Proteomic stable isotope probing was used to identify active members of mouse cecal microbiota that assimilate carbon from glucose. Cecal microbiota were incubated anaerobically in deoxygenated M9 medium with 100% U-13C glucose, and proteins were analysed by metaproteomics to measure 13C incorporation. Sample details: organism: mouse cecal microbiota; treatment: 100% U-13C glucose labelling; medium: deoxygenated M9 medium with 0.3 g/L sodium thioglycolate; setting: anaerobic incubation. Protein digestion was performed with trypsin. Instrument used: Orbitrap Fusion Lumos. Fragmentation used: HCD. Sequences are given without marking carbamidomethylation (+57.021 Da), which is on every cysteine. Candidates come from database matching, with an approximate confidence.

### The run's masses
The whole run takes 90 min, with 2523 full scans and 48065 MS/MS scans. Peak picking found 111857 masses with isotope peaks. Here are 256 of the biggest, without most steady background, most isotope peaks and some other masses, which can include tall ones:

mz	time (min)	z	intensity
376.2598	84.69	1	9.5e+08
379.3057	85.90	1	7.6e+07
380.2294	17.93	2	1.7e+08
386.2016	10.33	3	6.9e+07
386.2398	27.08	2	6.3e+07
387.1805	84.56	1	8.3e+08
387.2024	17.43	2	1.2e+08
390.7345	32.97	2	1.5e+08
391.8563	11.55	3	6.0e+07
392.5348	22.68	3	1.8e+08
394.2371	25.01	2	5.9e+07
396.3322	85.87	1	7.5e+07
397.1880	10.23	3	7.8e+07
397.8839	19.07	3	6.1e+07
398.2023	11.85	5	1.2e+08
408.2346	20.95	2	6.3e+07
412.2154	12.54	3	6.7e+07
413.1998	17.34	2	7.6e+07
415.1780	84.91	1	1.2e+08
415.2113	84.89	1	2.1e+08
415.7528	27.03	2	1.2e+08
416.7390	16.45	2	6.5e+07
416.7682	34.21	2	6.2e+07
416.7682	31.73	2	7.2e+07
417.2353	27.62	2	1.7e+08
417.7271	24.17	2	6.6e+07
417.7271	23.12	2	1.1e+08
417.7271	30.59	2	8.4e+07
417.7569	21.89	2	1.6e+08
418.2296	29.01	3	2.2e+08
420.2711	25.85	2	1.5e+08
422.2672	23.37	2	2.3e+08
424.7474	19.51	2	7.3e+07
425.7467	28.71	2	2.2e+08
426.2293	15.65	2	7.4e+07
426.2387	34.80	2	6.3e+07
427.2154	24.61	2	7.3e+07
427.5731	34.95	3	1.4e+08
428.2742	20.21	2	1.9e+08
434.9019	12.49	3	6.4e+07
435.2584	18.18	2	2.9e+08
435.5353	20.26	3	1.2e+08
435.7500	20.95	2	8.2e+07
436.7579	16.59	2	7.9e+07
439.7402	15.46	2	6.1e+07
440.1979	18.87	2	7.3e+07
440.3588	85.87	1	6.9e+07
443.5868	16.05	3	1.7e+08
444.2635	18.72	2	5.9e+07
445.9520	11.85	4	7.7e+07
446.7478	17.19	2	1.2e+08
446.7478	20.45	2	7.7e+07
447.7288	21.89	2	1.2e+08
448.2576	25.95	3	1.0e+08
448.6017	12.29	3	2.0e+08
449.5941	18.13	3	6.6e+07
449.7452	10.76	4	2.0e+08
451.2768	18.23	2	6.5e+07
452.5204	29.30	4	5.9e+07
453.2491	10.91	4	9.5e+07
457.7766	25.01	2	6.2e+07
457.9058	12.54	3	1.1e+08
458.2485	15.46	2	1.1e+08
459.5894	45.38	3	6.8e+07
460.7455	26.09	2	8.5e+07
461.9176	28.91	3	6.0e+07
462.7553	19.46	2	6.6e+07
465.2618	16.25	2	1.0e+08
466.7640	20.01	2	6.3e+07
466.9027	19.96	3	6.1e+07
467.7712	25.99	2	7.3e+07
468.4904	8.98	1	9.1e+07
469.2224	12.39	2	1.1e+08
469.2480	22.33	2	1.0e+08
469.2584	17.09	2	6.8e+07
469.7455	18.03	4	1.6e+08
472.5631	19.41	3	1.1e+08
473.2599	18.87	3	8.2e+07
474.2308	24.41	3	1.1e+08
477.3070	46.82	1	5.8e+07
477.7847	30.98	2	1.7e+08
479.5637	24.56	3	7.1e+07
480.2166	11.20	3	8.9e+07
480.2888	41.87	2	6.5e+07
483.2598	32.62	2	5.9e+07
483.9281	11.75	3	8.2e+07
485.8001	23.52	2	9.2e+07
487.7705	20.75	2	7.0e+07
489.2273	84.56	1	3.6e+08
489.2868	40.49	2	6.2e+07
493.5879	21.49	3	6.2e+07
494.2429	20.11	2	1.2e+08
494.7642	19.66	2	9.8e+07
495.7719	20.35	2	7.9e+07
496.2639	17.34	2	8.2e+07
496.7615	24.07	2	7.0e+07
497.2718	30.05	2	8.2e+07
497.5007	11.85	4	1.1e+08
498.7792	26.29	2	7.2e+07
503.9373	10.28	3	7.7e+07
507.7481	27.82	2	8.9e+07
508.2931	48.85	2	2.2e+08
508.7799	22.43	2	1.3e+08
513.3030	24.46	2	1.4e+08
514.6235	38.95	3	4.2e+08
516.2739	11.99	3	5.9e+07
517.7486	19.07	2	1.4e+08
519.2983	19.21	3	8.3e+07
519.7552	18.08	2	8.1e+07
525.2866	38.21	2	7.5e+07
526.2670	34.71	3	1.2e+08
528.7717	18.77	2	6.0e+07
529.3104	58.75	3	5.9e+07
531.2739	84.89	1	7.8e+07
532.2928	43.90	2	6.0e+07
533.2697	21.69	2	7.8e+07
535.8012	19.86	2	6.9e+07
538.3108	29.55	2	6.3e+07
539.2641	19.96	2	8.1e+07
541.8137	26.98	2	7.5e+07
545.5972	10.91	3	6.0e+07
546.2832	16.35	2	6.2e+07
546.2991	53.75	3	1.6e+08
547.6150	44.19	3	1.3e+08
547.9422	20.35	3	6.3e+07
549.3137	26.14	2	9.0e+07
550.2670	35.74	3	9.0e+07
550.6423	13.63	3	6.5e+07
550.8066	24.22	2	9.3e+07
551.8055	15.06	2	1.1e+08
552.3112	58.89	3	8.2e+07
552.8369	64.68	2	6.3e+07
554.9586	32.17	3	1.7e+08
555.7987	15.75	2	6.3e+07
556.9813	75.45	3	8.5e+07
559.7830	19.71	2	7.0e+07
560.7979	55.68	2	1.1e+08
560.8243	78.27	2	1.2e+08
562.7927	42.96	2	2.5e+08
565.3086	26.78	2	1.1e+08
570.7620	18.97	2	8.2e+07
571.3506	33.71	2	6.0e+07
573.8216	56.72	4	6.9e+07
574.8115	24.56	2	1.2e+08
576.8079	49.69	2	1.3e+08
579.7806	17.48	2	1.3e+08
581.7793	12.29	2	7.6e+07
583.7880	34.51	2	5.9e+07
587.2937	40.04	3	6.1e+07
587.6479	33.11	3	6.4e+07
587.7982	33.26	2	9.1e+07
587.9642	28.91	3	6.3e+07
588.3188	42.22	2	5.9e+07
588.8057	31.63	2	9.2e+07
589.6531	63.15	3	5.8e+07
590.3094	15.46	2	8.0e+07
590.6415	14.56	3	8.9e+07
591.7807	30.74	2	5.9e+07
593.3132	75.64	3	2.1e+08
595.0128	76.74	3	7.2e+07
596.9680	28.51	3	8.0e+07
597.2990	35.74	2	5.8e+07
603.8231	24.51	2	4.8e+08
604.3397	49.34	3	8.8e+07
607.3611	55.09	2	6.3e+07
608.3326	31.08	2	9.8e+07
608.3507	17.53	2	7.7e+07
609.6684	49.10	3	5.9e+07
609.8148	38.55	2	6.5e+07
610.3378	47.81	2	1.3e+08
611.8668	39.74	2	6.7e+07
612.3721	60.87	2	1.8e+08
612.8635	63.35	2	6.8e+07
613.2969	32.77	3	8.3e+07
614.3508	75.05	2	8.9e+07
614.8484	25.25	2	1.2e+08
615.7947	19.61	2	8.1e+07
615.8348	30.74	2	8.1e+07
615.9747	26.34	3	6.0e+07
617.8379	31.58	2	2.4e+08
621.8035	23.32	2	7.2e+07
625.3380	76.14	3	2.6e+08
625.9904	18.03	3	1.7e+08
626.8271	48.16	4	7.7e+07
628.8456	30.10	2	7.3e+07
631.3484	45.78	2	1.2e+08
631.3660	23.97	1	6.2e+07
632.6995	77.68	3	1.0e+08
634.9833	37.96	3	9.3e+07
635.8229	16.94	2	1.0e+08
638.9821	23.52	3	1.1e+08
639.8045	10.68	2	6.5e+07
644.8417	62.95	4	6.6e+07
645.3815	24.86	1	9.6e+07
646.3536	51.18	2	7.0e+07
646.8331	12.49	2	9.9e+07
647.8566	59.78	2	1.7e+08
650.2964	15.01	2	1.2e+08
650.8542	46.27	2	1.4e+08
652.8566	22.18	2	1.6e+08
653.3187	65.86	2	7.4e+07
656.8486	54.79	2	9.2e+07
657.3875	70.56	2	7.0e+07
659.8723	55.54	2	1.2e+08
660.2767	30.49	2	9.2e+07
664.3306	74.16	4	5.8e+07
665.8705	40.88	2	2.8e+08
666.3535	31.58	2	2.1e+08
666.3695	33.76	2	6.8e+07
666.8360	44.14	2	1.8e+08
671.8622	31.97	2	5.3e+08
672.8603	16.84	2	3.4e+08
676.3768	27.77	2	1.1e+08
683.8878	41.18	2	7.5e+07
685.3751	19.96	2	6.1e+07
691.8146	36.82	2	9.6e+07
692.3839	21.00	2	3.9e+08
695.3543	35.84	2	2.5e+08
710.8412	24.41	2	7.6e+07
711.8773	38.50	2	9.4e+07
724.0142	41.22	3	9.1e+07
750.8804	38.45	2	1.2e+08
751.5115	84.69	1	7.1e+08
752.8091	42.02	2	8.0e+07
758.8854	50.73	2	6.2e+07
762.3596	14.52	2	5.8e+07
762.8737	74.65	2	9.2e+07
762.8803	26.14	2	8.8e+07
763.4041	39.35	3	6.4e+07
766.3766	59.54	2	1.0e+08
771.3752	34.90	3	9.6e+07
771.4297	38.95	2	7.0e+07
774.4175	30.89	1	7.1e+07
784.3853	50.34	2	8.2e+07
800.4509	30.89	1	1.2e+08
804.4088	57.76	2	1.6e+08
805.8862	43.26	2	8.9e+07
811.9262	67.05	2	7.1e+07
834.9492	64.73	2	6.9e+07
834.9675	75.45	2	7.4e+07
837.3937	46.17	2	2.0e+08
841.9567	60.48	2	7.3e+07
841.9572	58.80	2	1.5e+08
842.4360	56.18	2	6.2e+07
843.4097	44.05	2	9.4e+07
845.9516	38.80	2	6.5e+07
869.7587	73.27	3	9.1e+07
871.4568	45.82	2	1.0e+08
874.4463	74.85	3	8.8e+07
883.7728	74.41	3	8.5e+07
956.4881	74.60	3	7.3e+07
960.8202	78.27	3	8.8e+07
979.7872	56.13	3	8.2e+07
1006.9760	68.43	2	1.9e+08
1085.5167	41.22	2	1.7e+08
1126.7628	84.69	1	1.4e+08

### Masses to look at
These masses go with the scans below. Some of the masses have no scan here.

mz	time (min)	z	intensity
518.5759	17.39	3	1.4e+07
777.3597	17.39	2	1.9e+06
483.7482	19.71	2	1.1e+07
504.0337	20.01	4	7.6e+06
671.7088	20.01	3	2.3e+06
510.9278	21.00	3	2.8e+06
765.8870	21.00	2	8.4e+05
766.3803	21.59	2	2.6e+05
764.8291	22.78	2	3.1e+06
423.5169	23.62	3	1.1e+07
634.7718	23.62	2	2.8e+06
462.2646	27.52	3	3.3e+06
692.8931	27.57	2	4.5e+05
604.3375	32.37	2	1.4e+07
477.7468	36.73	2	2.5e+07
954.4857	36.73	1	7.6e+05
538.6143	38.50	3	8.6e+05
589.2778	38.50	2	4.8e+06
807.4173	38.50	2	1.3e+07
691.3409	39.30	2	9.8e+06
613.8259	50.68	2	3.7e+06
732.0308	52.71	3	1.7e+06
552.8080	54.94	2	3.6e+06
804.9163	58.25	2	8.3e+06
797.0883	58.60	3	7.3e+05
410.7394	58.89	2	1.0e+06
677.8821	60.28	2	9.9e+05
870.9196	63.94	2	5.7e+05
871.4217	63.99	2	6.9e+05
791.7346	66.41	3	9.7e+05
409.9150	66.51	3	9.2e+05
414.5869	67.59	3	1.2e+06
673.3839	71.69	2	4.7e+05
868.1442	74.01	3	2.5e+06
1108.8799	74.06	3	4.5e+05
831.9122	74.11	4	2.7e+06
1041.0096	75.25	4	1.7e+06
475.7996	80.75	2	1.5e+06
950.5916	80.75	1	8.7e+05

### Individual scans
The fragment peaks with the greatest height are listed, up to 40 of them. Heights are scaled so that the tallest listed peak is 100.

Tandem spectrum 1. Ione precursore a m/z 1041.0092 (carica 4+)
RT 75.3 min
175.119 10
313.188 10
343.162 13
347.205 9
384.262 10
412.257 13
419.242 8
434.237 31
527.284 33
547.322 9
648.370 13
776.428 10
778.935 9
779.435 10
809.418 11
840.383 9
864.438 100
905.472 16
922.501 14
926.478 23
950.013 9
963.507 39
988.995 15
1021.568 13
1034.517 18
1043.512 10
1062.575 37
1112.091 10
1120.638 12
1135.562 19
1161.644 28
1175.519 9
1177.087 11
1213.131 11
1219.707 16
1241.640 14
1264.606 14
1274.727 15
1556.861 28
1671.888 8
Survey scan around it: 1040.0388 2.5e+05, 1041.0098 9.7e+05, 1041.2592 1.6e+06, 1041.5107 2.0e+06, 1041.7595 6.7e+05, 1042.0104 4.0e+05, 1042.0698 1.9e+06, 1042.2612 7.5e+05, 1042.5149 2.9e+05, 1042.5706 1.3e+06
Fragment annotation:
y1 175.119
int. PSK 313.188
y3 347.205
y4 434.237
y5 547.322
y6 648.370
y7 776.428
y15 2+ 840.383
y8 905.472
y9 1034.517
b20 2+ 1112.091
y10 1135.562
b22 2+ 1213.131
b23 2+ 1241.640
y11 1264.606
ID: MNFEDLKPIVEGLDPSKPLVMAGPCSAETEEQTLSTAR, 90%

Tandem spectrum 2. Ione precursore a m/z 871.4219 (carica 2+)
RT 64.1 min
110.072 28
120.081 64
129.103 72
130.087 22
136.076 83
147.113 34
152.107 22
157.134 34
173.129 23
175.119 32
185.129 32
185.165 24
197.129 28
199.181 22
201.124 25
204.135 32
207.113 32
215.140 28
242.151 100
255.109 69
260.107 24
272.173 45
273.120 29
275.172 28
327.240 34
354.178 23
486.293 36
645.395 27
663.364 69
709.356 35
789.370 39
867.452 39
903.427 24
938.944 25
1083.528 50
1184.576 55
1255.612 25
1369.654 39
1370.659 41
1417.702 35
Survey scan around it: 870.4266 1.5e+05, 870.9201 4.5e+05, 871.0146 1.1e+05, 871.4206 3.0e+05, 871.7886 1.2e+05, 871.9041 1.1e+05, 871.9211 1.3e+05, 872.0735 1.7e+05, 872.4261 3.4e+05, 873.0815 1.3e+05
Fragment annotation:
imm. F 120.081
y1 175.119
b3-H2O 255.109
y2 272.173
b3 273.120
b4-H2O 354.178
y5 663.364
y7 867.452
y9 1083.528
y10 1184.576
y11 1255.612
y12 1369.654
y12 isotope 1370.659
ID: NGTVNATSEGFPFFPR via the M+1 peak, 99%

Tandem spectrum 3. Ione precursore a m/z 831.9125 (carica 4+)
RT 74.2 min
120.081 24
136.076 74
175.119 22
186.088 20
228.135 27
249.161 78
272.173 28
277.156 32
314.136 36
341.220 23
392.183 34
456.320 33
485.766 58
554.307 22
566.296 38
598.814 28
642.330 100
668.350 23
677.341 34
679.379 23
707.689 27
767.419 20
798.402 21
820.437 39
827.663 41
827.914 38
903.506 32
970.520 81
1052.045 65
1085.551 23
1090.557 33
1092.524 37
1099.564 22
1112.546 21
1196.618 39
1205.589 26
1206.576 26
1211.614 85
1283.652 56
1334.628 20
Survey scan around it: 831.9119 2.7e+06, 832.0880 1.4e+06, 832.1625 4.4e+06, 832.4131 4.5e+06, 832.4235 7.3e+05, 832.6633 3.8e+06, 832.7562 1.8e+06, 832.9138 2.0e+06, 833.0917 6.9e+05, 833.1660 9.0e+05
Fragment annotation:
imm. F 120.081
imm. Y 136.076
y1 175.119
b2 186.088
int. YID 392.183
y4 566.296
y5 679.379
y18 3+ 707.689
p-NH3 4+ 827.663
p-NH3 4+ isotope 827.914
b8 903.506
y9 1090.557
y10 1205.589
y11 1334.628
ID: ANTLFDKIWDSHVVQHVEDGPEQLYIDR, 90%

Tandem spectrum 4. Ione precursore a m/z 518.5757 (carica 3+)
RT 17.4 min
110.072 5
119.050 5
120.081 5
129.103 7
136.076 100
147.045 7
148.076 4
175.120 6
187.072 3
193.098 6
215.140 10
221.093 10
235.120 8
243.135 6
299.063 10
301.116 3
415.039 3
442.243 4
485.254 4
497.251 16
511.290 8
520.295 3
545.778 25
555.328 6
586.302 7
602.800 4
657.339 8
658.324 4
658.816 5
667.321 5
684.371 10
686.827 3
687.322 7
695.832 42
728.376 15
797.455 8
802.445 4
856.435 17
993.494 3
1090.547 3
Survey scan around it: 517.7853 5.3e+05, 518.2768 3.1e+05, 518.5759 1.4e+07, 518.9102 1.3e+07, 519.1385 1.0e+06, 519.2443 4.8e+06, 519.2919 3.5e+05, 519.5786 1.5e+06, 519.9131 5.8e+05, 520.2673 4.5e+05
Fragment annotation:
imm. H 110.072
imm. F 120.081
imm. Y 136.076
y1 175.120
int. GE 187.072
a2 193.098
b2 221.093
int. PH 235.120
int. GEN 301.116
y3 485.254
y8 2+ 497.251
y9 2+ 545.778
y4 586.302
y10 2+ 602.800
y5 657.339
y11 2+ 667.321
y12-H2O 2+ 686.827
y12-NH3 2+ 687.322
y12 2+ 695.832
y6 728.376
y7 856.435
y8 993.494
y9 1090.547
ID: YGENPHQAATFYR, 99%

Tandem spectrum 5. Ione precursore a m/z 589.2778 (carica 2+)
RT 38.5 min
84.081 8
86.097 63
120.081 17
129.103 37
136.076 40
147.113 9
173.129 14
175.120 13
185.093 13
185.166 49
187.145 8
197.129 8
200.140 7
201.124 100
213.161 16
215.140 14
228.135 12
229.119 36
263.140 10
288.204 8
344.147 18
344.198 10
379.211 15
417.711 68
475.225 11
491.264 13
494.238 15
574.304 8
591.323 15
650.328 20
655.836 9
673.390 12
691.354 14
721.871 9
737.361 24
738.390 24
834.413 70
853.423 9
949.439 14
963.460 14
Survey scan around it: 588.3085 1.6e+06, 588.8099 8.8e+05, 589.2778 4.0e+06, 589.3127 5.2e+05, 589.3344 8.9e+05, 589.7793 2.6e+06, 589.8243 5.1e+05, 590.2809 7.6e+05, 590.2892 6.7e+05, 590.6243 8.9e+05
Fragment annotation:
imm. L/I 86.097
imm. F 120.081
y1 175.120
int. PS 185.093
a2 201.124
b2 229.119
b3 344.147
y3 379.211
y8 2+ 417.711
y9 2+ 475.225
y4 494.238
y6 650.328
y7 737.361
y8 834.413
y9 949.439
ID: DLDPSGVDFGR, 99%

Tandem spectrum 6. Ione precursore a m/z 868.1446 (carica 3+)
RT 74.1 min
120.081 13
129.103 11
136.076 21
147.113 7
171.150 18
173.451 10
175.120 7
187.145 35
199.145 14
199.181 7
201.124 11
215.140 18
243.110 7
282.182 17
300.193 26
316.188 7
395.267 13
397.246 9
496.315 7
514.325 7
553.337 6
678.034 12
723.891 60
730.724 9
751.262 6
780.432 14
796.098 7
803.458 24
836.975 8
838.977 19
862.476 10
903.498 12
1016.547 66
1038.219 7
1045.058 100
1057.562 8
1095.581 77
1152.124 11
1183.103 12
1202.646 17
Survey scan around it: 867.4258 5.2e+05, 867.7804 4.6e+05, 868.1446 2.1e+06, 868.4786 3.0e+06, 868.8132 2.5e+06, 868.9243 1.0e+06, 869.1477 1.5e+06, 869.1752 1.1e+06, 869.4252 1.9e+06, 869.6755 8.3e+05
Fragment annotation:
a2 171.150
y1 175.120
int. TL-CO 187.145
b2 199.145
int. VT 201.124
int. TL 215.140
b3-H2O 282.182
b3 300.193
int. TLT 316.188
b4-H2O 395.267
b5-H2O 496.315
b5 514.325
b6-H2O 553.337
y15 2+ 803.458
y16 2+ 838.977
p-NH3 3+ 862.476
y17 2+ 903.498
y19 2+ 1016.547
y20 2+ 1045.058
y21 2+ 1095.581
y22 2+ 1152.124
y23 2+ 1202.646
ID: VVTLTGPEEAPIEVVNALERPAAAR, 90%

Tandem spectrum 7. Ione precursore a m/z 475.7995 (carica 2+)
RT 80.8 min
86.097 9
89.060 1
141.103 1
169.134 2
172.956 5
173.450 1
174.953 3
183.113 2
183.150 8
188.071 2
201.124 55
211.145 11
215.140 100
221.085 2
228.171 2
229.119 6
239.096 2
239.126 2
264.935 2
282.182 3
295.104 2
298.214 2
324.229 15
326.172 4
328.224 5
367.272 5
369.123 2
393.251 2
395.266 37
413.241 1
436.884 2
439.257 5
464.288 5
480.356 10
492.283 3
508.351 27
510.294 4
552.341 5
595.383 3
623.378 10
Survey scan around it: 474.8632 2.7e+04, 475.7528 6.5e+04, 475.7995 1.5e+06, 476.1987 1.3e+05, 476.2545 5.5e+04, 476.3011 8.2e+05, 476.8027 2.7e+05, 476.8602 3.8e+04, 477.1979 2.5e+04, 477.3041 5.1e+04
Fragment annotation:
imm. L/I 86.097
int. LP-CO 183.150
a2 201.124
int. LP 211.145
y2 215.140
b2 229.119
int. ALP 282.182
int. LLA 298.214
int. LPL 324.229
b3 326.172
y3 328.224
int. PLLA 395.266
b4 439.257
int. PLLAL 508.351
b5 552.341
a6 595.383
b6 623.378
ID: DLPLLALPV, 99%

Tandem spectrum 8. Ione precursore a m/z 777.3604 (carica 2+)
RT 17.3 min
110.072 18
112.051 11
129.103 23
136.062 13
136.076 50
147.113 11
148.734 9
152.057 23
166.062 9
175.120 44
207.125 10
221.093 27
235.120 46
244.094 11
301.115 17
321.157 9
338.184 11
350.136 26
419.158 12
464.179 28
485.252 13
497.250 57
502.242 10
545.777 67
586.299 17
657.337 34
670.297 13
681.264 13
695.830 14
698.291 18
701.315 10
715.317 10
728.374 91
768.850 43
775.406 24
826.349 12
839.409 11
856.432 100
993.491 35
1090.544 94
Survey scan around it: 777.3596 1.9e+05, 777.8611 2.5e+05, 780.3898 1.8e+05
Same neutral mass as scan 4, at another charge and at about the same time. The peaks in common include scan 4's y5, y6, y7, y8, y8 2+, y9, y9 2+ and y12 2+.
Fragment annotation:
imm. H 110.072
imm. Y 136.076
y1 175.120
int. PH-CO 207.125
b2 221.093
int. PH 235.120
int. EN 244.094
int. GEN 301.115
y2-NH3 321.157
y2 338.184
b3 350.136
b4 464.179
y3 485.252
y8 2+ 497.250
y9 2+ 545.777
y4 586.299
y5 657.337
a6 670.297
b6-NH3 681.264
y12 2+ 695.830
b6 698.291
y6 728.374
p-NH3 2+ 768.850
b7 826.349
y7-NH3 839.409
y7 856.432
y8 993.491
y9 1090.544
ID: YGENPHQAATFYR, 99%

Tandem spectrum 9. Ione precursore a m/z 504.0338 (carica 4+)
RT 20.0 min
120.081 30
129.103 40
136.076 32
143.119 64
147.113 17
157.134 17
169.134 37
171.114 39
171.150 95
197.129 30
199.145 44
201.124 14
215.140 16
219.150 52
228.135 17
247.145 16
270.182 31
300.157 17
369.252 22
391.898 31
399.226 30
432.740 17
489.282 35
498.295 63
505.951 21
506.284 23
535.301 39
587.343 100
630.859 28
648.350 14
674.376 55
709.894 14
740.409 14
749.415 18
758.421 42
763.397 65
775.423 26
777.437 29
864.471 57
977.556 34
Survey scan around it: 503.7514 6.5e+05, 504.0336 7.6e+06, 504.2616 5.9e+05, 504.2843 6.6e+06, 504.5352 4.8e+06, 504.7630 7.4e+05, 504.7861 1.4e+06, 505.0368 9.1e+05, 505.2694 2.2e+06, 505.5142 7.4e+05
Fragment annotation:
y1-H2O 129.103
int. VA-CO 143.119
y1 147.113
int. PV-CO 169.134
int. VA 171.114
a2 171.150
int. PV 197.129
b2 199.145
int. LS 201.124
b3 270.182
int. AVE 300.157
b4 369.252
y12 3+ 391.898
int. VAVE 399.226
y9 2+ 432.740
y10 2+ 489.282
b5 498.295
y16 3+ 505.951
y16 3+ isotope 506.284
y5 535.301
y12 2+ 587.343
y13 2+ 630.859
y14 2+ 674.376
y15 2+ 709.894
y16-H2O 2+ 749.415
y16 2+ 758.421
y8 777.437
y9 864.471
y10 977.556
ID: VVAVEPASSPVLSGGKPGPHK, 99%

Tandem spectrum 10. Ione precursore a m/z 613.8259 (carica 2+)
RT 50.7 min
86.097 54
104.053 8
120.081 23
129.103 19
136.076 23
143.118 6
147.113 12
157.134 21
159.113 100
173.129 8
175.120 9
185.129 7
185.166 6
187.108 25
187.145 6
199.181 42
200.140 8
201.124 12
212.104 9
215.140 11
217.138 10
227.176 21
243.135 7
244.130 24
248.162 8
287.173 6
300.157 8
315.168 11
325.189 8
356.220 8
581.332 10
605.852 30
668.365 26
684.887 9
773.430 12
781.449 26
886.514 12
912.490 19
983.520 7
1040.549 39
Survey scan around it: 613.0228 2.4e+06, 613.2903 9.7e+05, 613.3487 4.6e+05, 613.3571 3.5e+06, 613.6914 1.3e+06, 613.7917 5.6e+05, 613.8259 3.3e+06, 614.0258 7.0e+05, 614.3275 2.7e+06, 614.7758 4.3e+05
Fragment annotation:
imm. L/I 86.097
imm. M 104.053
y1-H2O 129.103
imm. Y 136.076
y1 147.113
a2 159.113
int. LS-CO 173.129
b2 187.108
int. IT-CO 187.145
int. LS 201.124
int. IT 215.140
b3 244.130
y2 248.162
a4 287.173
b4 315.168
y5 581.332
y6 668.365
y7 781.449
y8 912.490
y9 983.520
y10 1040.549
ID: SVGAMLSGYITK, 99%

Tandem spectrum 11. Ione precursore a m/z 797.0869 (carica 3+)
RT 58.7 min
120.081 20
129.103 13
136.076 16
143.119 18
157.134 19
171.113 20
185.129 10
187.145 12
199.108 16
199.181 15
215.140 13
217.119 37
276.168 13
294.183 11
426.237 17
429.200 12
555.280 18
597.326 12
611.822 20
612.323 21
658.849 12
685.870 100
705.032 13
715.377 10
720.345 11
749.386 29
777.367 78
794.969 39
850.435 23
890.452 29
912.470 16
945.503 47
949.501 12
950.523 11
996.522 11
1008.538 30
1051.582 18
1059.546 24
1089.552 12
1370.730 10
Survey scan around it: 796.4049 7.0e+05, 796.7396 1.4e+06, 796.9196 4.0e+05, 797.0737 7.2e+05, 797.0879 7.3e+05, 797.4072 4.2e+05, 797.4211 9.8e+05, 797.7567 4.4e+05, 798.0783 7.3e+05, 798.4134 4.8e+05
Fragment annotation:
imm. F 120.081
y1-H2O 129.103
a2 157.134
b2 185.129
y2-NH3 217.119
y7 749.386
y8 850.435
y9 949.501
b19-NH3 2+ 996.522
ID: AIIVDKLTVDENEVTPAAEFSK, 60%; something else, 40%

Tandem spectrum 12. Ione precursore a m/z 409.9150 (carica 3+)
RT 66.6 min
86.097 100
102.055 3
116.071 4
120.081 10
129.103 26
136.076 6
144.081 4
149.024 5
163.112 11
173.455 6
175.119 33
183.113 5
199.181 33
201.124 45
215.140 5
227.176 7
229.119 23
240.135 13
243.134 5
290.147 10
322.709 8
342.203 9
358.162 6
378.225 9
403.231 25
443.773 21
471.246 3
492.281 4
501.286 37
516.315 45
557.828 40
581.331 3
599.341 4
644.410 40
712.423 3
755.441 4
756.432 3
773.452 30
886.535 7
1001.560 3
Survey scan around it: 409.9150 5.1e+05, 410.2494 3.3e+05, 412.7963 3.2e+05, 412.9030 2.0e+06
Fragment annotation:
imm. L/I 86.097
imm. E 102.055
y1 175.119
a2 199.181
int. LD-CO 201.124
int. LE-CO 215.140
b2 227.176
int. LD 229.119
int. LE 243.134
y2 290.147
y5 2+ 322.709
b3 342.203
int. DLE 358.162
y6-H2O 2+ 378.225
y3 403.231
y7 2+ 443.773
int. LDLE 471.246
y8-H2O 2+ 492.281
y8 2+ 501.286
y4 516.315
y9 2+ 557.828
y5 644.410
b6 712.423
y6-H2O 755.441
y6-NH3 756.432
y6 773.452
y7 886.535
y8 1001.560
ID: ILDLEKLLDR, 99%

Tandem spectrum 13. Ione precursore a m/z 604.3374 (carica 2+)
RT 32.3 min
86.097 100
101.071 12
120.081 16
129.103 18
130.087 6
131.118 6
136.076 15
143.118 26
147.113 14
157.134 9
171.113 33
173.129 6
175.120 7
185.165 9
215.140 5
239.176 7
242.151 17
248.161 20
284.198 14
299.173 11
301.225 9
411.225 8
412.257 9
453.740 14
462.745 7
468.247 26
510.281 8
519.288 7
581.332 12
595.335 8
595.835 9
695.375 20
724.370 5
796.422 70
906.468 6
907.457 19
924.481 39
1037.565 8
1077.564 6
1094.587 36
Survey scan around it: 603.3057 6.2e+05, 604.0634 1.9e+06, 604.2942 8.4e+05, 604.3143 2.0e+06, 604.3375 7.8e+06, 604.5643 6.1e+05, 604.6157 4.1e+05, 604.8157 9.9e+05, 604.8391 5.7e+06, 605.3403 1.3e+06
Fragment annotation:
imm. L/I 86.097
imm. Q 101.071
y1-H2O 129.103
y1-NH3 130.087
imm. Y 136.076
a2 143.118
y1 147.113
b2 171.113
int. LQ 242.151
y2 248.161
b3 284.198
int. GLQ 299.173
y3 411.225
b4 412.257
y8-H2O 2+ 453.740
y8 2+ 462.745
y4 468.247
y9-H2O 2+ 510.281
y9 2+ 519.288
y5 581.332
p-H2O 2+ 595.335
p-H2O 2+ isotope 595.835
y6 695.375
y7 796.422
y8-H2O 906.468
y8-NH3 907.457
y8 924.481
y9 1037.565
y10-NH3 1077.564
y10 1094.587
ID: IGLQTNLGYTK, 99%

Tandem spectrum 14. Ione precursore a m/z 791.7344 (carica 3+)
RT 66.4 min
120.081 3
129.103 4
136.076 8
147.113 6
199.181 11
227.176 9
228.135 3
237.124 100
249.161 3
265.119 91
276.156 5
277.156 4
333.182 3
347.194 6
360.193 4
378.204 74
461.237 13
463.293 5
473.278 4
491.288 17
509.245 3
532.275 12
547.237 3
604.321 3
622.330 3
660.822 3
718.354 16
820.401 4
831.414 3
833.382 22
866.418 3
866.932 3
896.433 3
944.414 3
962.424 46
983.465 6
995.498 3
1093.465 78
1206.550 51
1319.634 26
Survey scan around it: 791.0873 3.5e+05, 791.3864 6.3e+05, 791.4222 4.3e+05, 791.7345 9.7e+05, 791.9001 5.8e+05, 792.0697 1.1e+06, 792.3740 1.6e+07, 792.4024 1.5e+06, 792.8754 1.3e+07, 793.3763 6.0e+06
Fragment annotation:
imm. Y 136.076
b7 2+ 360.193
y4 473.278
y5 604.321
y7 820.401
y8 983.465
ID: AKLGAYDIAPGYGIYTDMNAIR, 55%; AKLGAYDIAPGYGLYTDMNAIR, 5%; something else, 40%
I/L variants: identical fragment masses.
Likely interfering peptide: TYLLMEDWANAEK, 2+, precursor 792.37. Ions: y1 147.113, b2 265.119, y2 276.156, y3 347.194, b3 378.204, y4 461.237, b4 491.288, y5 532.275, b5 622.330, y6 718.354, y7 833.382, y8 962.424, y9 1093.465, y10 1206.550, y11 1319.634

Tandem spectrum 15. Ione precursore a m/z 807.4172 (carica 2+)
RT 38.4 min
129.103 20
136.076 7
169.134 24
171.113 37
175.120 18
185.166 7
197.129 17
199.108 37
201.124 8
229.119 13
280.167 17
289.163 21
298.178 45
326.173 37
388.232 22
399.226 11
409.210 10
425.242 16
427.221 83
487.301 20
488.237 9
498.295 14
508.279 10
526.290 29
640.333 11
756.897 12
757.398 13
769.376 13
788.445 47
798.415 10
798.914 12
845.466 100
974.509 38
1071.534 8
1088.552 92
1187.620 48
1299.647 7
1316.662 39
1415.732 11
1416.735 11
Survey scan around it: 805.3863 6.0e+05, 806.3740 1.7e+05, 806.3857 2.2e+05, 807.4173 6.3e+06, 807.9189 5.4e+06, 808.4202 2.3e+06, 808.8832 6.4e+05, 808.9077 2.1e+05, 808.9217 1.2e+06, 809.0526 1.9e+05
Fragment annotation:
int. PV-CO 169.134
a2 171.113
y1 175.120
int. PV 197.129
b2 199.108
int. VE-CO 201.124
int. VE 229.119
b3-H2O 280.167
y2 289.163
b3 298.178
int. PVE 326.173
y3 388.232
a4 399.226
b4-H2O 409.210
int. PVEV 425.242
b4 427.221
y4 487.301
a5 498.295
b5-H2O 508.279
b5 526.290
b6 640.333
y14 2+ 756.897
y14 2+ isotope 757.398
b7 769.376
y7 788.445
p-H2O 2+ 798.415
p-NH3 2+ 798.914
y8 845.466
y9 974.509
y10-NH3 1071.534
y10 1088.552
y11 1187.620
y12-NH3 1299.647
y12 1316.662
y13 1415.732
y13 isotope 1416.735
ID: TPVEVNEGPGFVVNR, 99%

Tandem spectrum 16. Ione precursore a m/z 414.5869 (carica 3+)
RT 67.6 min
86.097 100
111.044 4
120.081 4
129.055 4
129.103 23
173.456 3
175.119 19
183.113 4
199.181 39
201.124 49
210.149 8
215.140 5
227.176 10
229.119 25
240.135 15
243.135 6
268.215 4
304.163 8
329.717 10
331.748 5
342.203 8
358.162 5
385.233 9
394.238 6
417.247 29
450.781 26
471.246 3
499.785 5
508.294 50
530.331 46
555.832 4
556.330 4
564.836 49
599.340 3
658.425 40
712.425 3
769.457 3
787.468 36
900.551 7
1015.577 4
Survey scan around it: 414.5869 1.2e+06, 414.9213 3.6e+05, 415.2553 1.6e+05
Fragment annotation: no ion series assigned
ID: none found

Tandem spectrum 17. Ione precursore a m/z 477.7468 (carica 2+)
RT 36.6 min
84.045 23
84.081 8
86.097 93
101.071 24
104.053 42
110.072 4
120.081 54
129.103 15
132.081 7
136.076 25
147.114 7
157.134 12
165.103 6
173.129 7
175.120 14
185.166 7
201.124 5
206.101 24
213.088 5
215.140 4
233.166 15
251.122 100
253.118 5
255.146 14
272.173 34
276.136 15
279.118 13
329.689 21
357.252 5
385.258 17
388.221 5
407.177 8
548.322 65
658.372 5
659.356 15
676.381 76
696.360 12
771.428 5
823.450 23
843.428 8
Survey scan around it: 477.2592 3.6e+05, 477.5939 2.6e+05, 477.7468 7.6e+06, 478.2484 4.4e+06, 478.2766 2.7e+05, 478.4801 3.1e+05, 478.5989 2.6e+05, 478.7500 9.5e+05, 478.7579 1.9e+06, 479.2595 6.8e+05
Fragment annotation:
imm. Q-NH3 84.045
imm. L/I 86.097
imm. Q 101.071
imm. M 104.053
imm. F 120.081
imm. Y 136.076
y1 175.120
a2 251.122
y2-NH3 255.146
y2 272.173
int. FQ 276.136
b2 279.118
y3 385.258
b3 407.177
y4 548.322
y5-NH3 659.356
y5 676.381
y6 823.450
ID: MFQYLPR, 99%

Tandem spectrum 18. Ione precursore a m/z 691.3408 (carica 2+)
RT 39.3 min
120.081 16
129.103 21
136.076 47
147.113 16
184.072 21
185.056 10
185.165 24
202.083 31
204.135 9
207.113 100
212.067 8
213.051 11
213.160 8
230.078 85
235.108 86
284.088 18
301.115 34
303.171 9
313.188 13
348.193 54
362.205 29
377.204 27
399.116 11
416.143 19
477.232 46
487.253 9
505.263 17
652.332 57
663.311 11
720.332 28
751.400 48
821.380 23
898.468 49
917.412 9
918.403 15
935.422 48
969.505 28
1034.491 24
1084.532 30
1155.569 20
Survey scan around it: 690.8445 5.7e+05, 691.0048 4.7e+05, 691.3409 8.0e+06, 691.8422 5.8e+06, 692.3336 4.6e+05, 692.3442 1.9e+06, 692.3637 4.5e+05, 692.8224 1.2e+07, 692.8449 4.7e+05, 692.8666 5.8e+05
Fragment annotation: no ion series assigned
ID: unknown

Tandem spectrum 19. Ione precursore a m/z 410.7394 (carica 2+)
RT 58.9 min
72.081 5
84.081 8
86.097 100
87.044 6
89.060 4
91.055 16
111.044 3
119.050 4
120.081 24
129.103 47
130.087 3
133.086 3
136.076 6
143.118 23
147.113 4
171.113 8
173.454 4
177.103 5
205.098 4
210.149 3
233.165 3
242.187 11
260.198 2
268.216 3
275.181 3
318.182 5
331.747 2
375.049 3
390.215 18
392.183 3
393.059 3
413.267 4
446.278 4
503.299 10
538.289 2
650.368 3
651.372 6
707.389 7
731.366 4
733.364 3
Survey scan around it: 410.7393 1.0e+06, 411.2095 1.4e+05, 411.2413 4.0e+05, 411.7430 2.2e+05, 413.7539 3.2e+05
Fragment annotation:
imm. K-NH3 84.081
imm. L/I 86.097
imm. F 120.081
y1-H2O 129.103
y1-NH3 130.087
a2 143.118
y1 147.113
b2 171.113
b3 318.182
y3 390.215
y4 503.299
y5 650.368
ID: GLFLWGK, 55%; something else, 45%

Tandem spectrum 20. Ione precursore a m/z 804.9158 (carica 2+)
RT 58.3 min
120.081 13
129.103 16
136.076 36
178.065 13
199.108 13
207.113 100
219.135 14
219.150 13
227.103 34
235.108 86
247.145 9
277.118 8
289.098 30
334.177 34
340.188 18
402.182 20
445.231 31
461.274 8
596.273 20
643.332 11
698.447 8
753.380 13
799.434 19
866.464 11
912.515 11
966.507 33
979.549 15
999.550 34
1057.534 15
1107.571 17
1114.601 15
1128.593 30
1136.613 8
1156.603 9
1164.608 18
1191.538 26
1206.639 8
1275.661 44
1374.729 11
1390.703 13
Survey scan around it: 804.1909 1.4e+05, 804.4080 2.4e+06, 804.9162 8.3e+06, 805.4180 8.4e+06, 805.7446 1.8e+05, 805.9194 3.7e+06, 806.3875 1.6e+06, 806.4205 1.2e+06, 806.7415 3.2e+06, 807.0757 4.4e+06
Fragment annotation:
imm. F 120.081
imm. Y 136.076
int. PT 199.108
a2 207.113
y2 219.135
int. VF-CO 219.150
int. PE 227.103
b2 235.108
int. VF 247.145
int. FE 277.118
b3 334.177
int. PEL 340.188
y4 445.231
y6 643.332
y7 799.434
y8 912.515
b8 966.507
y9 999.550
y10 1128.593
a10 1136.613
b10 1164.608
y11 1275.661
y12 1374.729
b12 1390.703
ID: AYVFESLRPTPELS, 99%

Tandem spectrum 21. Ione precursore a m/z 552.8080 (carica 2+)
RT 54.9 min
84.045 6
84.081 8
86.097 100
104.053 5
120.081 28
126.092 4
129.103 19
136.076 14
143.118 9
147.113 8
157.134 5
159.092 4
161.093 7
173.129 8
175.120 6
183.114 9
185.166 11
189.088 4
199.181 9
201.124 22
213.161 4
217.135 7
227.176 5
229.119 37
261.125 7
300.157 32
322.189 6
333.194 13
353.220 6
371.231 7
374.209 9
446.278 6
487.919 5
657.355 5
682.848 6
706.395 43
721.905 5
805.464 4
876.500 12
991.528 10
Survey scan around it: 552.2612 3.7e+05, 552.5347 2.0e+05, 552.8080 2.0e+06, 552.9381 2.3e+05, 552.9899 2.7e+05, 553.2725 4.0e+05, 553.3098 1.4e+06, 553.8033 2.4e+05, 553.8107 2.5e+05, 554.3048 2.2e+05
Fragment annotation:
imm. K-NH3 84.081
imm. L/I 86.097
y1-H2O 129.103
imm. Y 136.076
y1 147.113
imm. W 159.092
a2 201.124
b2 229.119
int. PY 261.125
b3 300.157
y2 333.194
int. PYI 374.209
y3 446.278
y5 706.395
y6 805.464
y7 876.500
y8 991.528
ID: IDAVPYIWK, 99%

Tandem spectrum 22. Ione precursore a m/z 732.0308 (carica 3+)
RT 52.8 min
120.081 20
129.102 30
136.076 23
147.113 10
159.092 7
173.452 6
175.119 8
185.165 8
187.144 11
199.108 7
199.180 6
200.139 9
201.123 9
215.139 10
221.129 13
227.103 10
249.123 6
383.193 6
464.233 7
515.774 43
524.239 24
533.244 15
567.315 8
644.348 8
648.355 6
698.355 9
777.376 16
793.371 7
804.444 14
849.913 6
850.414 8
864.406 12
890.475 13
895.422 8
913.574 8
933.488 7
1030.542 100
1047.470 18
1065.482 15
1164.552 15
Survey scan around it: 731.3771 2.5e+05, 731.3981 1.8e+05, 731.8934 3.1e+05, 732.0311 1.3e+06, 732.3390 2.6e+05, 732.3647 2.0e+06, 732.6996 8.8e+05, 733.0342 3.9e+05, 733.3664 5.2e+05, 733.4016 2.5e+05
Fragment annotation: no ion series assigned
ID: unidentified

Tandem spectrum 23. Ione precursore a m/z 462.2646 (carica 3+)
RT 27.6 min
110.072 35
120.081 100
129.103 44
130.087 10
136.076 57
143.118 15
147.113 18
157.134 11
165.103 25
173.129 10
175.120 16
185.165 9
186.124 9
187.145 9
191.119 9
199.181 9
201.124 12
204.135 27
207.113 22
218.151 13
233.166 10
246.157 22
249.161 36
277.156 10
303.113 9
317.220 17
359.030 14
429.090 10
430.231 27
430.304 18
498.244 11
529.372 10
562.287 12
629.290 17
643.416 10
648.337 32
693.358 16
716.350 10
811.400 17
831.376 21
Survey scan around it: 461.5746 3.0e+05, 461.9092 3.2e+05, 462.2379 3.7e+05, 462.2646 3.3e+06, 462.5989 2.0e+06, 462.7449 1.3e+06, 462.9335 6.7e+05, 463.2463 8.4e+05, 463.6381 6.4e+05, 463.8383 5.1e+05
Fragment annotation:
y1-H2O 129.103
y1-NH3 130.087
y1 147.113
y2-H2O 186.124
y2 204.135
y3 317.220
y4 430.304
y5 529.372
b6 629.290
y6 643.416
ID: VDKDGNINVLIGK, 99%

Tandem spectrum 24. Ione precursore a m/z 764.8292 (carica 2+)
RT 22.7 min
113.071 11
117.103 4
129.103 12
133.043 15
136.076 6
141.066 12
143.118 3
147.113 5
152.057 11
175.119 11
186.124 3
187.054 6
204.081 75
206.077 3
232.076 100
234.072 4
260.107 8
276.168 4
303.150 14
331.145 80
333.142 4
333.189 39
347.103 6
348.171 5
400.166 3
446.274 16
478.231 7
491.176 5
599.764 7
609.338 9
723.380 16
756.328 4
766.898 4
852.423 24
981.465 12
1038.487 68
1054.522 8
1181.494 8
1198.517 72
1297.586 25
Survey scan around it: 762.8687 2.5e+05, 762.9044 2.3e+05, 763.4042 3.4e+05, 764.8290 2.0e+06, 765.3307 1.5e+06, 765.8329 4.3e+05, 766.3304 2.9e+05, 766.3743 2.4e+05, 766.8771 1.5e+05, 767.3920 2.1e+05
Fragment annotation:
a1 133.043
imm. Y 136.076
y1 175.119
a2 204.081
b2 232.076
int. VC 260.107
y2 276.168
a3 303.150
b3 331.145
y3 333.189
int. CGE 347.103
y4 446.274
b4 491.176
y10 2+ 599.764
y5 609.338
y6 723.380
y7 852.423
y8 981.465
y9 1038.487
y10-NH3 1181.494
y10 1198.517
y11 1297.586
ID: CAVCGEENYIGTR, 99%

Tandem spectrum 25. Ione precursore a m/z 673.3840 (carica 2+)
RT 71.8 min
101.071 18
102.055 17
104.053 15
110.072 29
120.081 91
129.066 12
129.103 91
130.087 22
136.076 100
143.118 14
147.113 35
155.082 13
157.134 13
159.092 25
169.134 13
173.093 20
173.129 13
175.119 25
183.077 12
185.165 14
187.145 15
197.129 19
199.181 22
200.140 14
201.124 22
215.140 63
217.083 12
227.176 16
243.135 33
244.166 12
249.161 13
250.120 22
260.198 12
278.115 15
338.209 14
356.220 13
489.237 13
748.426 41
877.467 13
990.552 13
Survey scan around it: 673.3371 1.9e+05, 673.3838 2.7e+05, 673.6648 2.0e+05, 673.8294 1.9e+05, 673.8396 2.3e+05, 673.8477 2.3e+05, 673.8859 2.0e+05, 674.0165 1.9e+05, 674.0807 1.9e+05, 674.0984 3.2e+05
Fragment annotation:
a1 102.055
y1-H2O 129.103
y1-NH3 130.087
imm. Y 136.076
y1 147.113
a2 215.140
b2 243.135
y2 260.198
b3-H2O 338.209
b3 356.220
int. PYID 489.237
y6 748.426
y7 877.467
y8 990.552
ID: EILLEPYIDLK, 99%

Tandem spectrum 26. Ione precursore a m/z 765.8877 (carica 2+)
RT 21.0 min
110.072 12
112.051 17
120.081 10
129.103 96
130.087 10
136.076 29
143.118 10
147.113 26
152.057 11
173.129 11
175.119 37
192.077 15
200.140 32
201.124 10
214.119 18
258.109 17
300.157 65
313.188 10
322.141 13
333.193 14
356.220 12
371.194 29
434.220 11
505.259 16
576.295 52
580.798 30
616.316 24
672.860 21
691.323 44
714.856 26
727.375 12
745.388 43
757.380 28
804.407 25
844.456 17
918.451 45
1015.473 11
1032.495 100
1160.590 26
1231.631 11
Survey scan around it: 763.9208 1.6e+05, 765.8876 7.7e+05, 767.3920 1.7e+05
Fragment annotation:
y1 175.119
int. AK 200.140
int. DAA 258.109
b3 300.157
b4 371.194
y3 434.220
y4 505.259
y5 576.295
y10 2+ 580.798
y11 2+ 616.316
y12 2+ 672.860
y6 691.323
b7 727.375
p-NH3 2+ 757.380
y7 804.407
y8 918.451
y9-NH3 1015.473
y9 1032.495
y10 1160.590
y11 1231.631
ID: ADLAKNNIDAAMQR, 99%

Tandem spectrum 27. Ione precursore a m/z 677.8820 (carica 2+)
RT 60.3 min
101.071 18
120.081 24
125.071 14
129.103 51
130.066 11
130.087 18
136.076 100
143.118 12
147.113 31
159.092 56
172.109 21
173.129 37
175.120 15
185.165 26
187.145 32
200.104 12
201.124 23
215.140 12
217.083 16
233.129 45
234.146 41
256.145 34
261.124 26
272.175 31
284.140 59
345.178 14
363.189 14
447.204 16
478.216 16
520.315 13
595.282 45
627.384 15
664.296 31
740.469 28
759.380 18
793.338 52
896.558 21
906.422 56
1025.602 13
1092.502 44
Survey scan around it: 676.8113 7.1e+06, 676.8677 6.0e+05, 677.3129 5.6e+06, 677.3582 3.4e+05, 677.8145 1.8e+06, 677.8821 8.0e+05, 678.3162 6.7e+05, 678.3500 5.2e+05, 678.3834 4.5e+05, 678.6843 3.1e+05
Fragment annotation:
y1 175.120
b2 217.083
y2 272.175
y5 627.384
y6 740.469
y8 896.558
y9 1025.602
ID: TDIEGVLIIEPR, 90%
Likely interfering peptide: YPWIEWDESK, 2+, precursor 676.81. Ions: y1 147.113, y2 234.146, b2 261.124, y3 363.189, b3 447.204, y4 478.216, y5 664.296, y6 793.338, y7 906.422, y8 1092.502

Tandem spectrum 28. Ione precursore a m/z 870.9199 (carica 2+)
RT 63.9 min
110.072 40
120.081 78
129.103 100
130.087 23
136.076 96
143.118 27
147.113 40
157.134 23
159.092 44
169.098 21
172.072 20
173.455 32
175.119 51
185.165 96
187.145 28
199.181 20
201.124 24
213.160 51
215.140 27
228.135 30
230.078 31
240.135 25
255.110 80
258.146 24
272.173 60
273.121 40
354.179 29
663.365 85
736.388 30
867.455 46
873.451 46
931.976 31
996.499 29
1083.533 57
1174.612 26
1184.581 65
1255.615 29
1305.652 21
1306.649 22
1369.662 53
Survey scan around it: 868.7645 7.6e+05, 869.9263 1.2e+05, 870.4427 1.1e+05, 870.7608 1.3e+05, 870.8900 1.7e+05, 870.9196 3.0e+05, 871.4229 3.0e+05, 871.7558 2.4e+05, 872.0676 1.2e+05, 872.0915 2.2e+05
Fragment annotation:
imm. F 120.081
b2 172.072
y1 175.119
int. TV 201.124
int. GTV-H2O 240.135
b3-H2O 255.110
int. GTV 258.146
y2 272.173
b3 273.121
b4-H2O 354.179
y5 663.365
y7 867.455
y8 996.499
y9 1083.533
y10 1184.581
y11 1255.615
y12 1369.662
ID: NGTVNATSEGFPFFPR, 99%

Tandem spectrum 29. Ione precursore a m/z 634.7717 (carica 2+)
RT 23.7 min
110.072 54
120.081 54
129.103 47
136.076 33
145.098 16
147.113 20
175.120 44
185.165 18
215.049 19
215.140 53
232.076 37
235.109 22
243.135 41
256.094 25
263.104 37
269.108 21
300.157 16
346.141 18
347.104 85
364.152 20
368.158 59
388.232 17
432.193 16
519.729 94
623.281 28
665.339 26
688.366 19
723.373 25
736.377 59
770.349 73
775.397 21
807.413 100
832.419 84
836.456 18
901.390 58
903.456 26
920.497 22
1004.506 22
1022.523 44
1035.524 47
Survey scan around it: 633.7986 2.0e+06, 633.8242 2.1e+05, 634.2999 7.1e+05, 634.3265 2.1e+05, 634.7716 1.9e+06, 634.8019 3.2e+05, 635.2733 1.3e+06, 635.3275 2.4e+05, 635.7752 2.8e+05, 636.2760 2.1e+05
Fragment annotation:
imm. H 110.072
imm. F 120.081
y1 175.120
b3 368.158
y8 2+ 519.729
y5 623.281
y6 770.349
y7 901.390
ID: TEHMFFEGDR, 99%
Likely interfering peptide: FDTAGSAEEIAR, 2+, precursor 633.80. Ions: b2 263.104, b3 364.152, y6 688.366, y7 775.397, y8 832.419, y9 903.456, y10 1004.506

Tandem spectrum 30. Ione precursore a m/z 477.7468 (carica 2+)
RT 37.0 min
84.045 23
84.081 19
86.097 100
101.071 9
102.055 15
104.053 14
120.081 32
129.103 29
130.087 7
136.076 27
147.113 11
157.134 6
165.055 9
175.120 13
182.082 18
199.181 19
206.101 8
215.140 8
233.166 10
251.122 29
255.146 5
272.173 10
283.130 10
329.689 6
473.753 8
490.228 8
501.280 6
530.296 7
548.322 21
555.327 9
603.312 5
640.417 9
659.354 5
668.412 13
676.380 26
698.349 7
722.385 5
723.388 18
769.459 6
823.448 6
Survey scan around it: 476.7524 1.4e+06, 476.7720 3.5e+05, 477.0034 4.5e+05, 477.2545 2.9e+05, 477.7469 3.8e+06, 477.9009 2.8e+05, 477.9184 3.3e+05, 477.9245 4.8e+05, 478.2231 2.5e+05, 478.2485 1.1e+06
Same precursor as scan 17 and at about the same time. The peaks in common include scan 17's y1, y2, y4, y5 and y6.
Fragment annotation:
imm. Q-NH3 84.045
imm. L/I 86.097
imm. Q 101.071
imm. M 104.053
imm. F 120.081
imm. Y 136.076
y1 175.120
a2 251.122
y2-NH3 255.146
y2 272.173
y4 548.322
y5-NH3 659.354
y5 676.380
y6 823.448
ID: MFQYLPR, 99%

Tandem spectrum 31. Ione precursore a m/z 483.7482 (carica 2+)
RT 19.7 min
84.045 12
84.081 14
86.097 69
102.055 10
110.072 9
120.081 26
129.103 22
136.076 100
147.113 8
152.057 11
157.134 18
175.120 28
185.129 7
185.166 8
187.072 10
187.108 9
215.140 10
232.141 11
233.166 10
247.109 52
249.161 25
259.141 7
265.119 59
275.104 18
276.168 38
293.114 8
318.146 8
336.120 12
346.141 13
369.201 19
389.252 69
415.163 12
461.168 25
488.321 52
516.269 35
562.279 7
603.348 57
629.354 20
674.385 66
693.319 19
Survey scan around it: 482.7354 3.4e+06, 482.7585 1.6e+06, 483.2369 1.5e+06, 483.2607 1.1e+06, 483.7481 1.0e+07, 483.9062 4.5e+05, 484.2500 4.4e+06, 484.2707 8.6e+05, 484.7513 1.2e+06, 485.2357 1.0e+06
Fragment annotation:
imm. E-H2O 84.045
imm. L/I 86.097
a1 102.055
imm. Y 136.076
y1 175.120
int. AD 187.072
int. IT 215.140
y2-NH3 259.141
a2 265.119
b2-H2O 275.104
y2 276.168
b2 293.114
b3-H2O 346.141
y3 389.252
b4-H2O 461.168
y4 488.321
y5 603.348
y6 674.385
ID: EYADVITR, 98%

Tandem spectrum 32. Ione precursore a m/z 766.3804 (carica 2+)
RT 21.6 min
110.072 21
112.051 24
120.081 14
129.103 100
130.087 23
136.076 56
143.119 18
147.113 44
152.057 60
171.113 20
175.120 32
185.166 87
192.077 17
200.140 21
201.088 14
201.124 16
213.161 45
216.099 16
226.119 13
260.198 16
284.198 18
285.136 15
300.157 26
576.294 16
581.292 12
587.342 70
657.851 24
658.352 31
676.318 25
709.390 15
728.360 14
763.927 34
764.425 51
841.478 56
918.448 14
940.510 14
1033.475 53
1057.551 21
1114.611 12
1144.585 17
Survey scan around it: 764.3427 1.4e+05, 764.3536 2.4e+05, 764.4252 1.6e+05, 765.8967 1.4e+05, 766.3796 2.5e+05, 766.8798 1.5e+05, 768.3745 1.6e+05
Relative to scan 26, the neutral mass is about 0.99 Da heavier. The peaks in common include that scan's b3, y1, y5 and y8. Moved by the same mass, divided by the ion's charge: that scan's b7 to 728.360, y9 to 1033.475, y10 2+ to 581.292.
Fragment annotation:
y1 175.120
b3 300.157
y5 576.294
y10 2+ 581.292
b7 728.360
y8 918.448
y9 1033.475
ID: ADLAKN(deam)NIDAAMQR, 85%; something else, 15%

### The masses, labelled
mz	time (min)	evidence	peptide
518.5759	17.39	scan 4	YGENPHQAATFYR
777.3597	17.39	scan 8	YGENPHQAATFYR
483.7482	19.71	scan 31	EYADVITR
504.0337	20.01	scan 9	VVAVEPASSPVLSGGKPGPHK
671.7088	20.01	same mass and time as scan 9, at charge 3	VVAVEPASSPVLSGGKPGPHK
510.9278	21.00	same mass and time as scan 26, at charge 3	ADLAKNNIDAAMQR
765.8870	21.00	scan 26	ADLAKNNIDAAMQR
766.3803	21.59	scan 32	ADLAKN(deam)NIDAAMQR
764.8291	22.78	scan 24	CAVCGEENYIGTR
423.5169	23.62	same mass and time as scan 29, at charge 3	TEHMFFEGDR
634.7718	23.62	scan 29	TEHMFFEGDR
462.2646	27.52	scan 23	VDKDGNINVLIGK
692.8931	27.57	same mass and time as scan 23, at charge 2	VDKDGNINVLIGK
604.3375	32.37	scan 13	IGLQTNLGYTK
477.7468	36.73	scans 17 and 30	MFQYLPR
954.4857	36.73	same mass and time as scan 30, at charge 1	MFQYLPR
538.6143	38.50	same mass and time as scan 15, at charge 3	TPVEVNEGPGFVVNR
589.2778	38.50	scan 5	DLDPSGVDFGR
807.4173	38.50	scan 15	TPVEVNEGPGFVVNR
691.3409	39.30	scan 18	not assigned
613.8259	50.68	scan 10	SVGAMLSGYITK
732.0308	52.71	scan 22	not assigned
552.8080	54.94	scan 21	IDAVPYIWK
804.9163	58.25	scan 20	AYVFESLRPTPELS
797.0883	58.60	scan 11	AIIVDKLTVDENEVTPAAEFSK (uncertain)
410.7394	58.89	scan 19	GLFLWGK (uncertain)
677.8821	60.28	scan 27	TDIEGVLIIEPR
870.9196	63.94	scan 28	NGTVNATSEGFPFFPR
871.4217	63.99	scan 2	NGTVNATSEGFPFFPR via the M+1 peak
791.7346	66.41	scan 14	AKLGAYDIAPGYGIYTDMNAIR (uncertain)
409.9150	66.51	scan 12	ILDLEKLLDR
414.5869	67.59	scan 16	not assigned
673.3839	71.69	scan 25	EILLEPYIDLK
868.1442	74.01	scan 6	VVTLTGPEEAPIEVVNALERPAAAR
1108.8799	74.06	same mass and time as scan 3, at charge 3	ANTLFDKIWDSHVVQHVEDGPEQLYIDR
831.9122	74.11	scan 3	ANTLFDKIWDSHVVQHVEDGPEQLYIDR
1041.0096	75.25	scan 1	MNFEDLKPIVEGLDPSKPLVMAGPCSAETEEQTLSTAR
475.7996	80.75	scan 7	DLPLLALPV
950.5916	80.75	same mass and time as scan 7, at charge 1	DLPLLALPV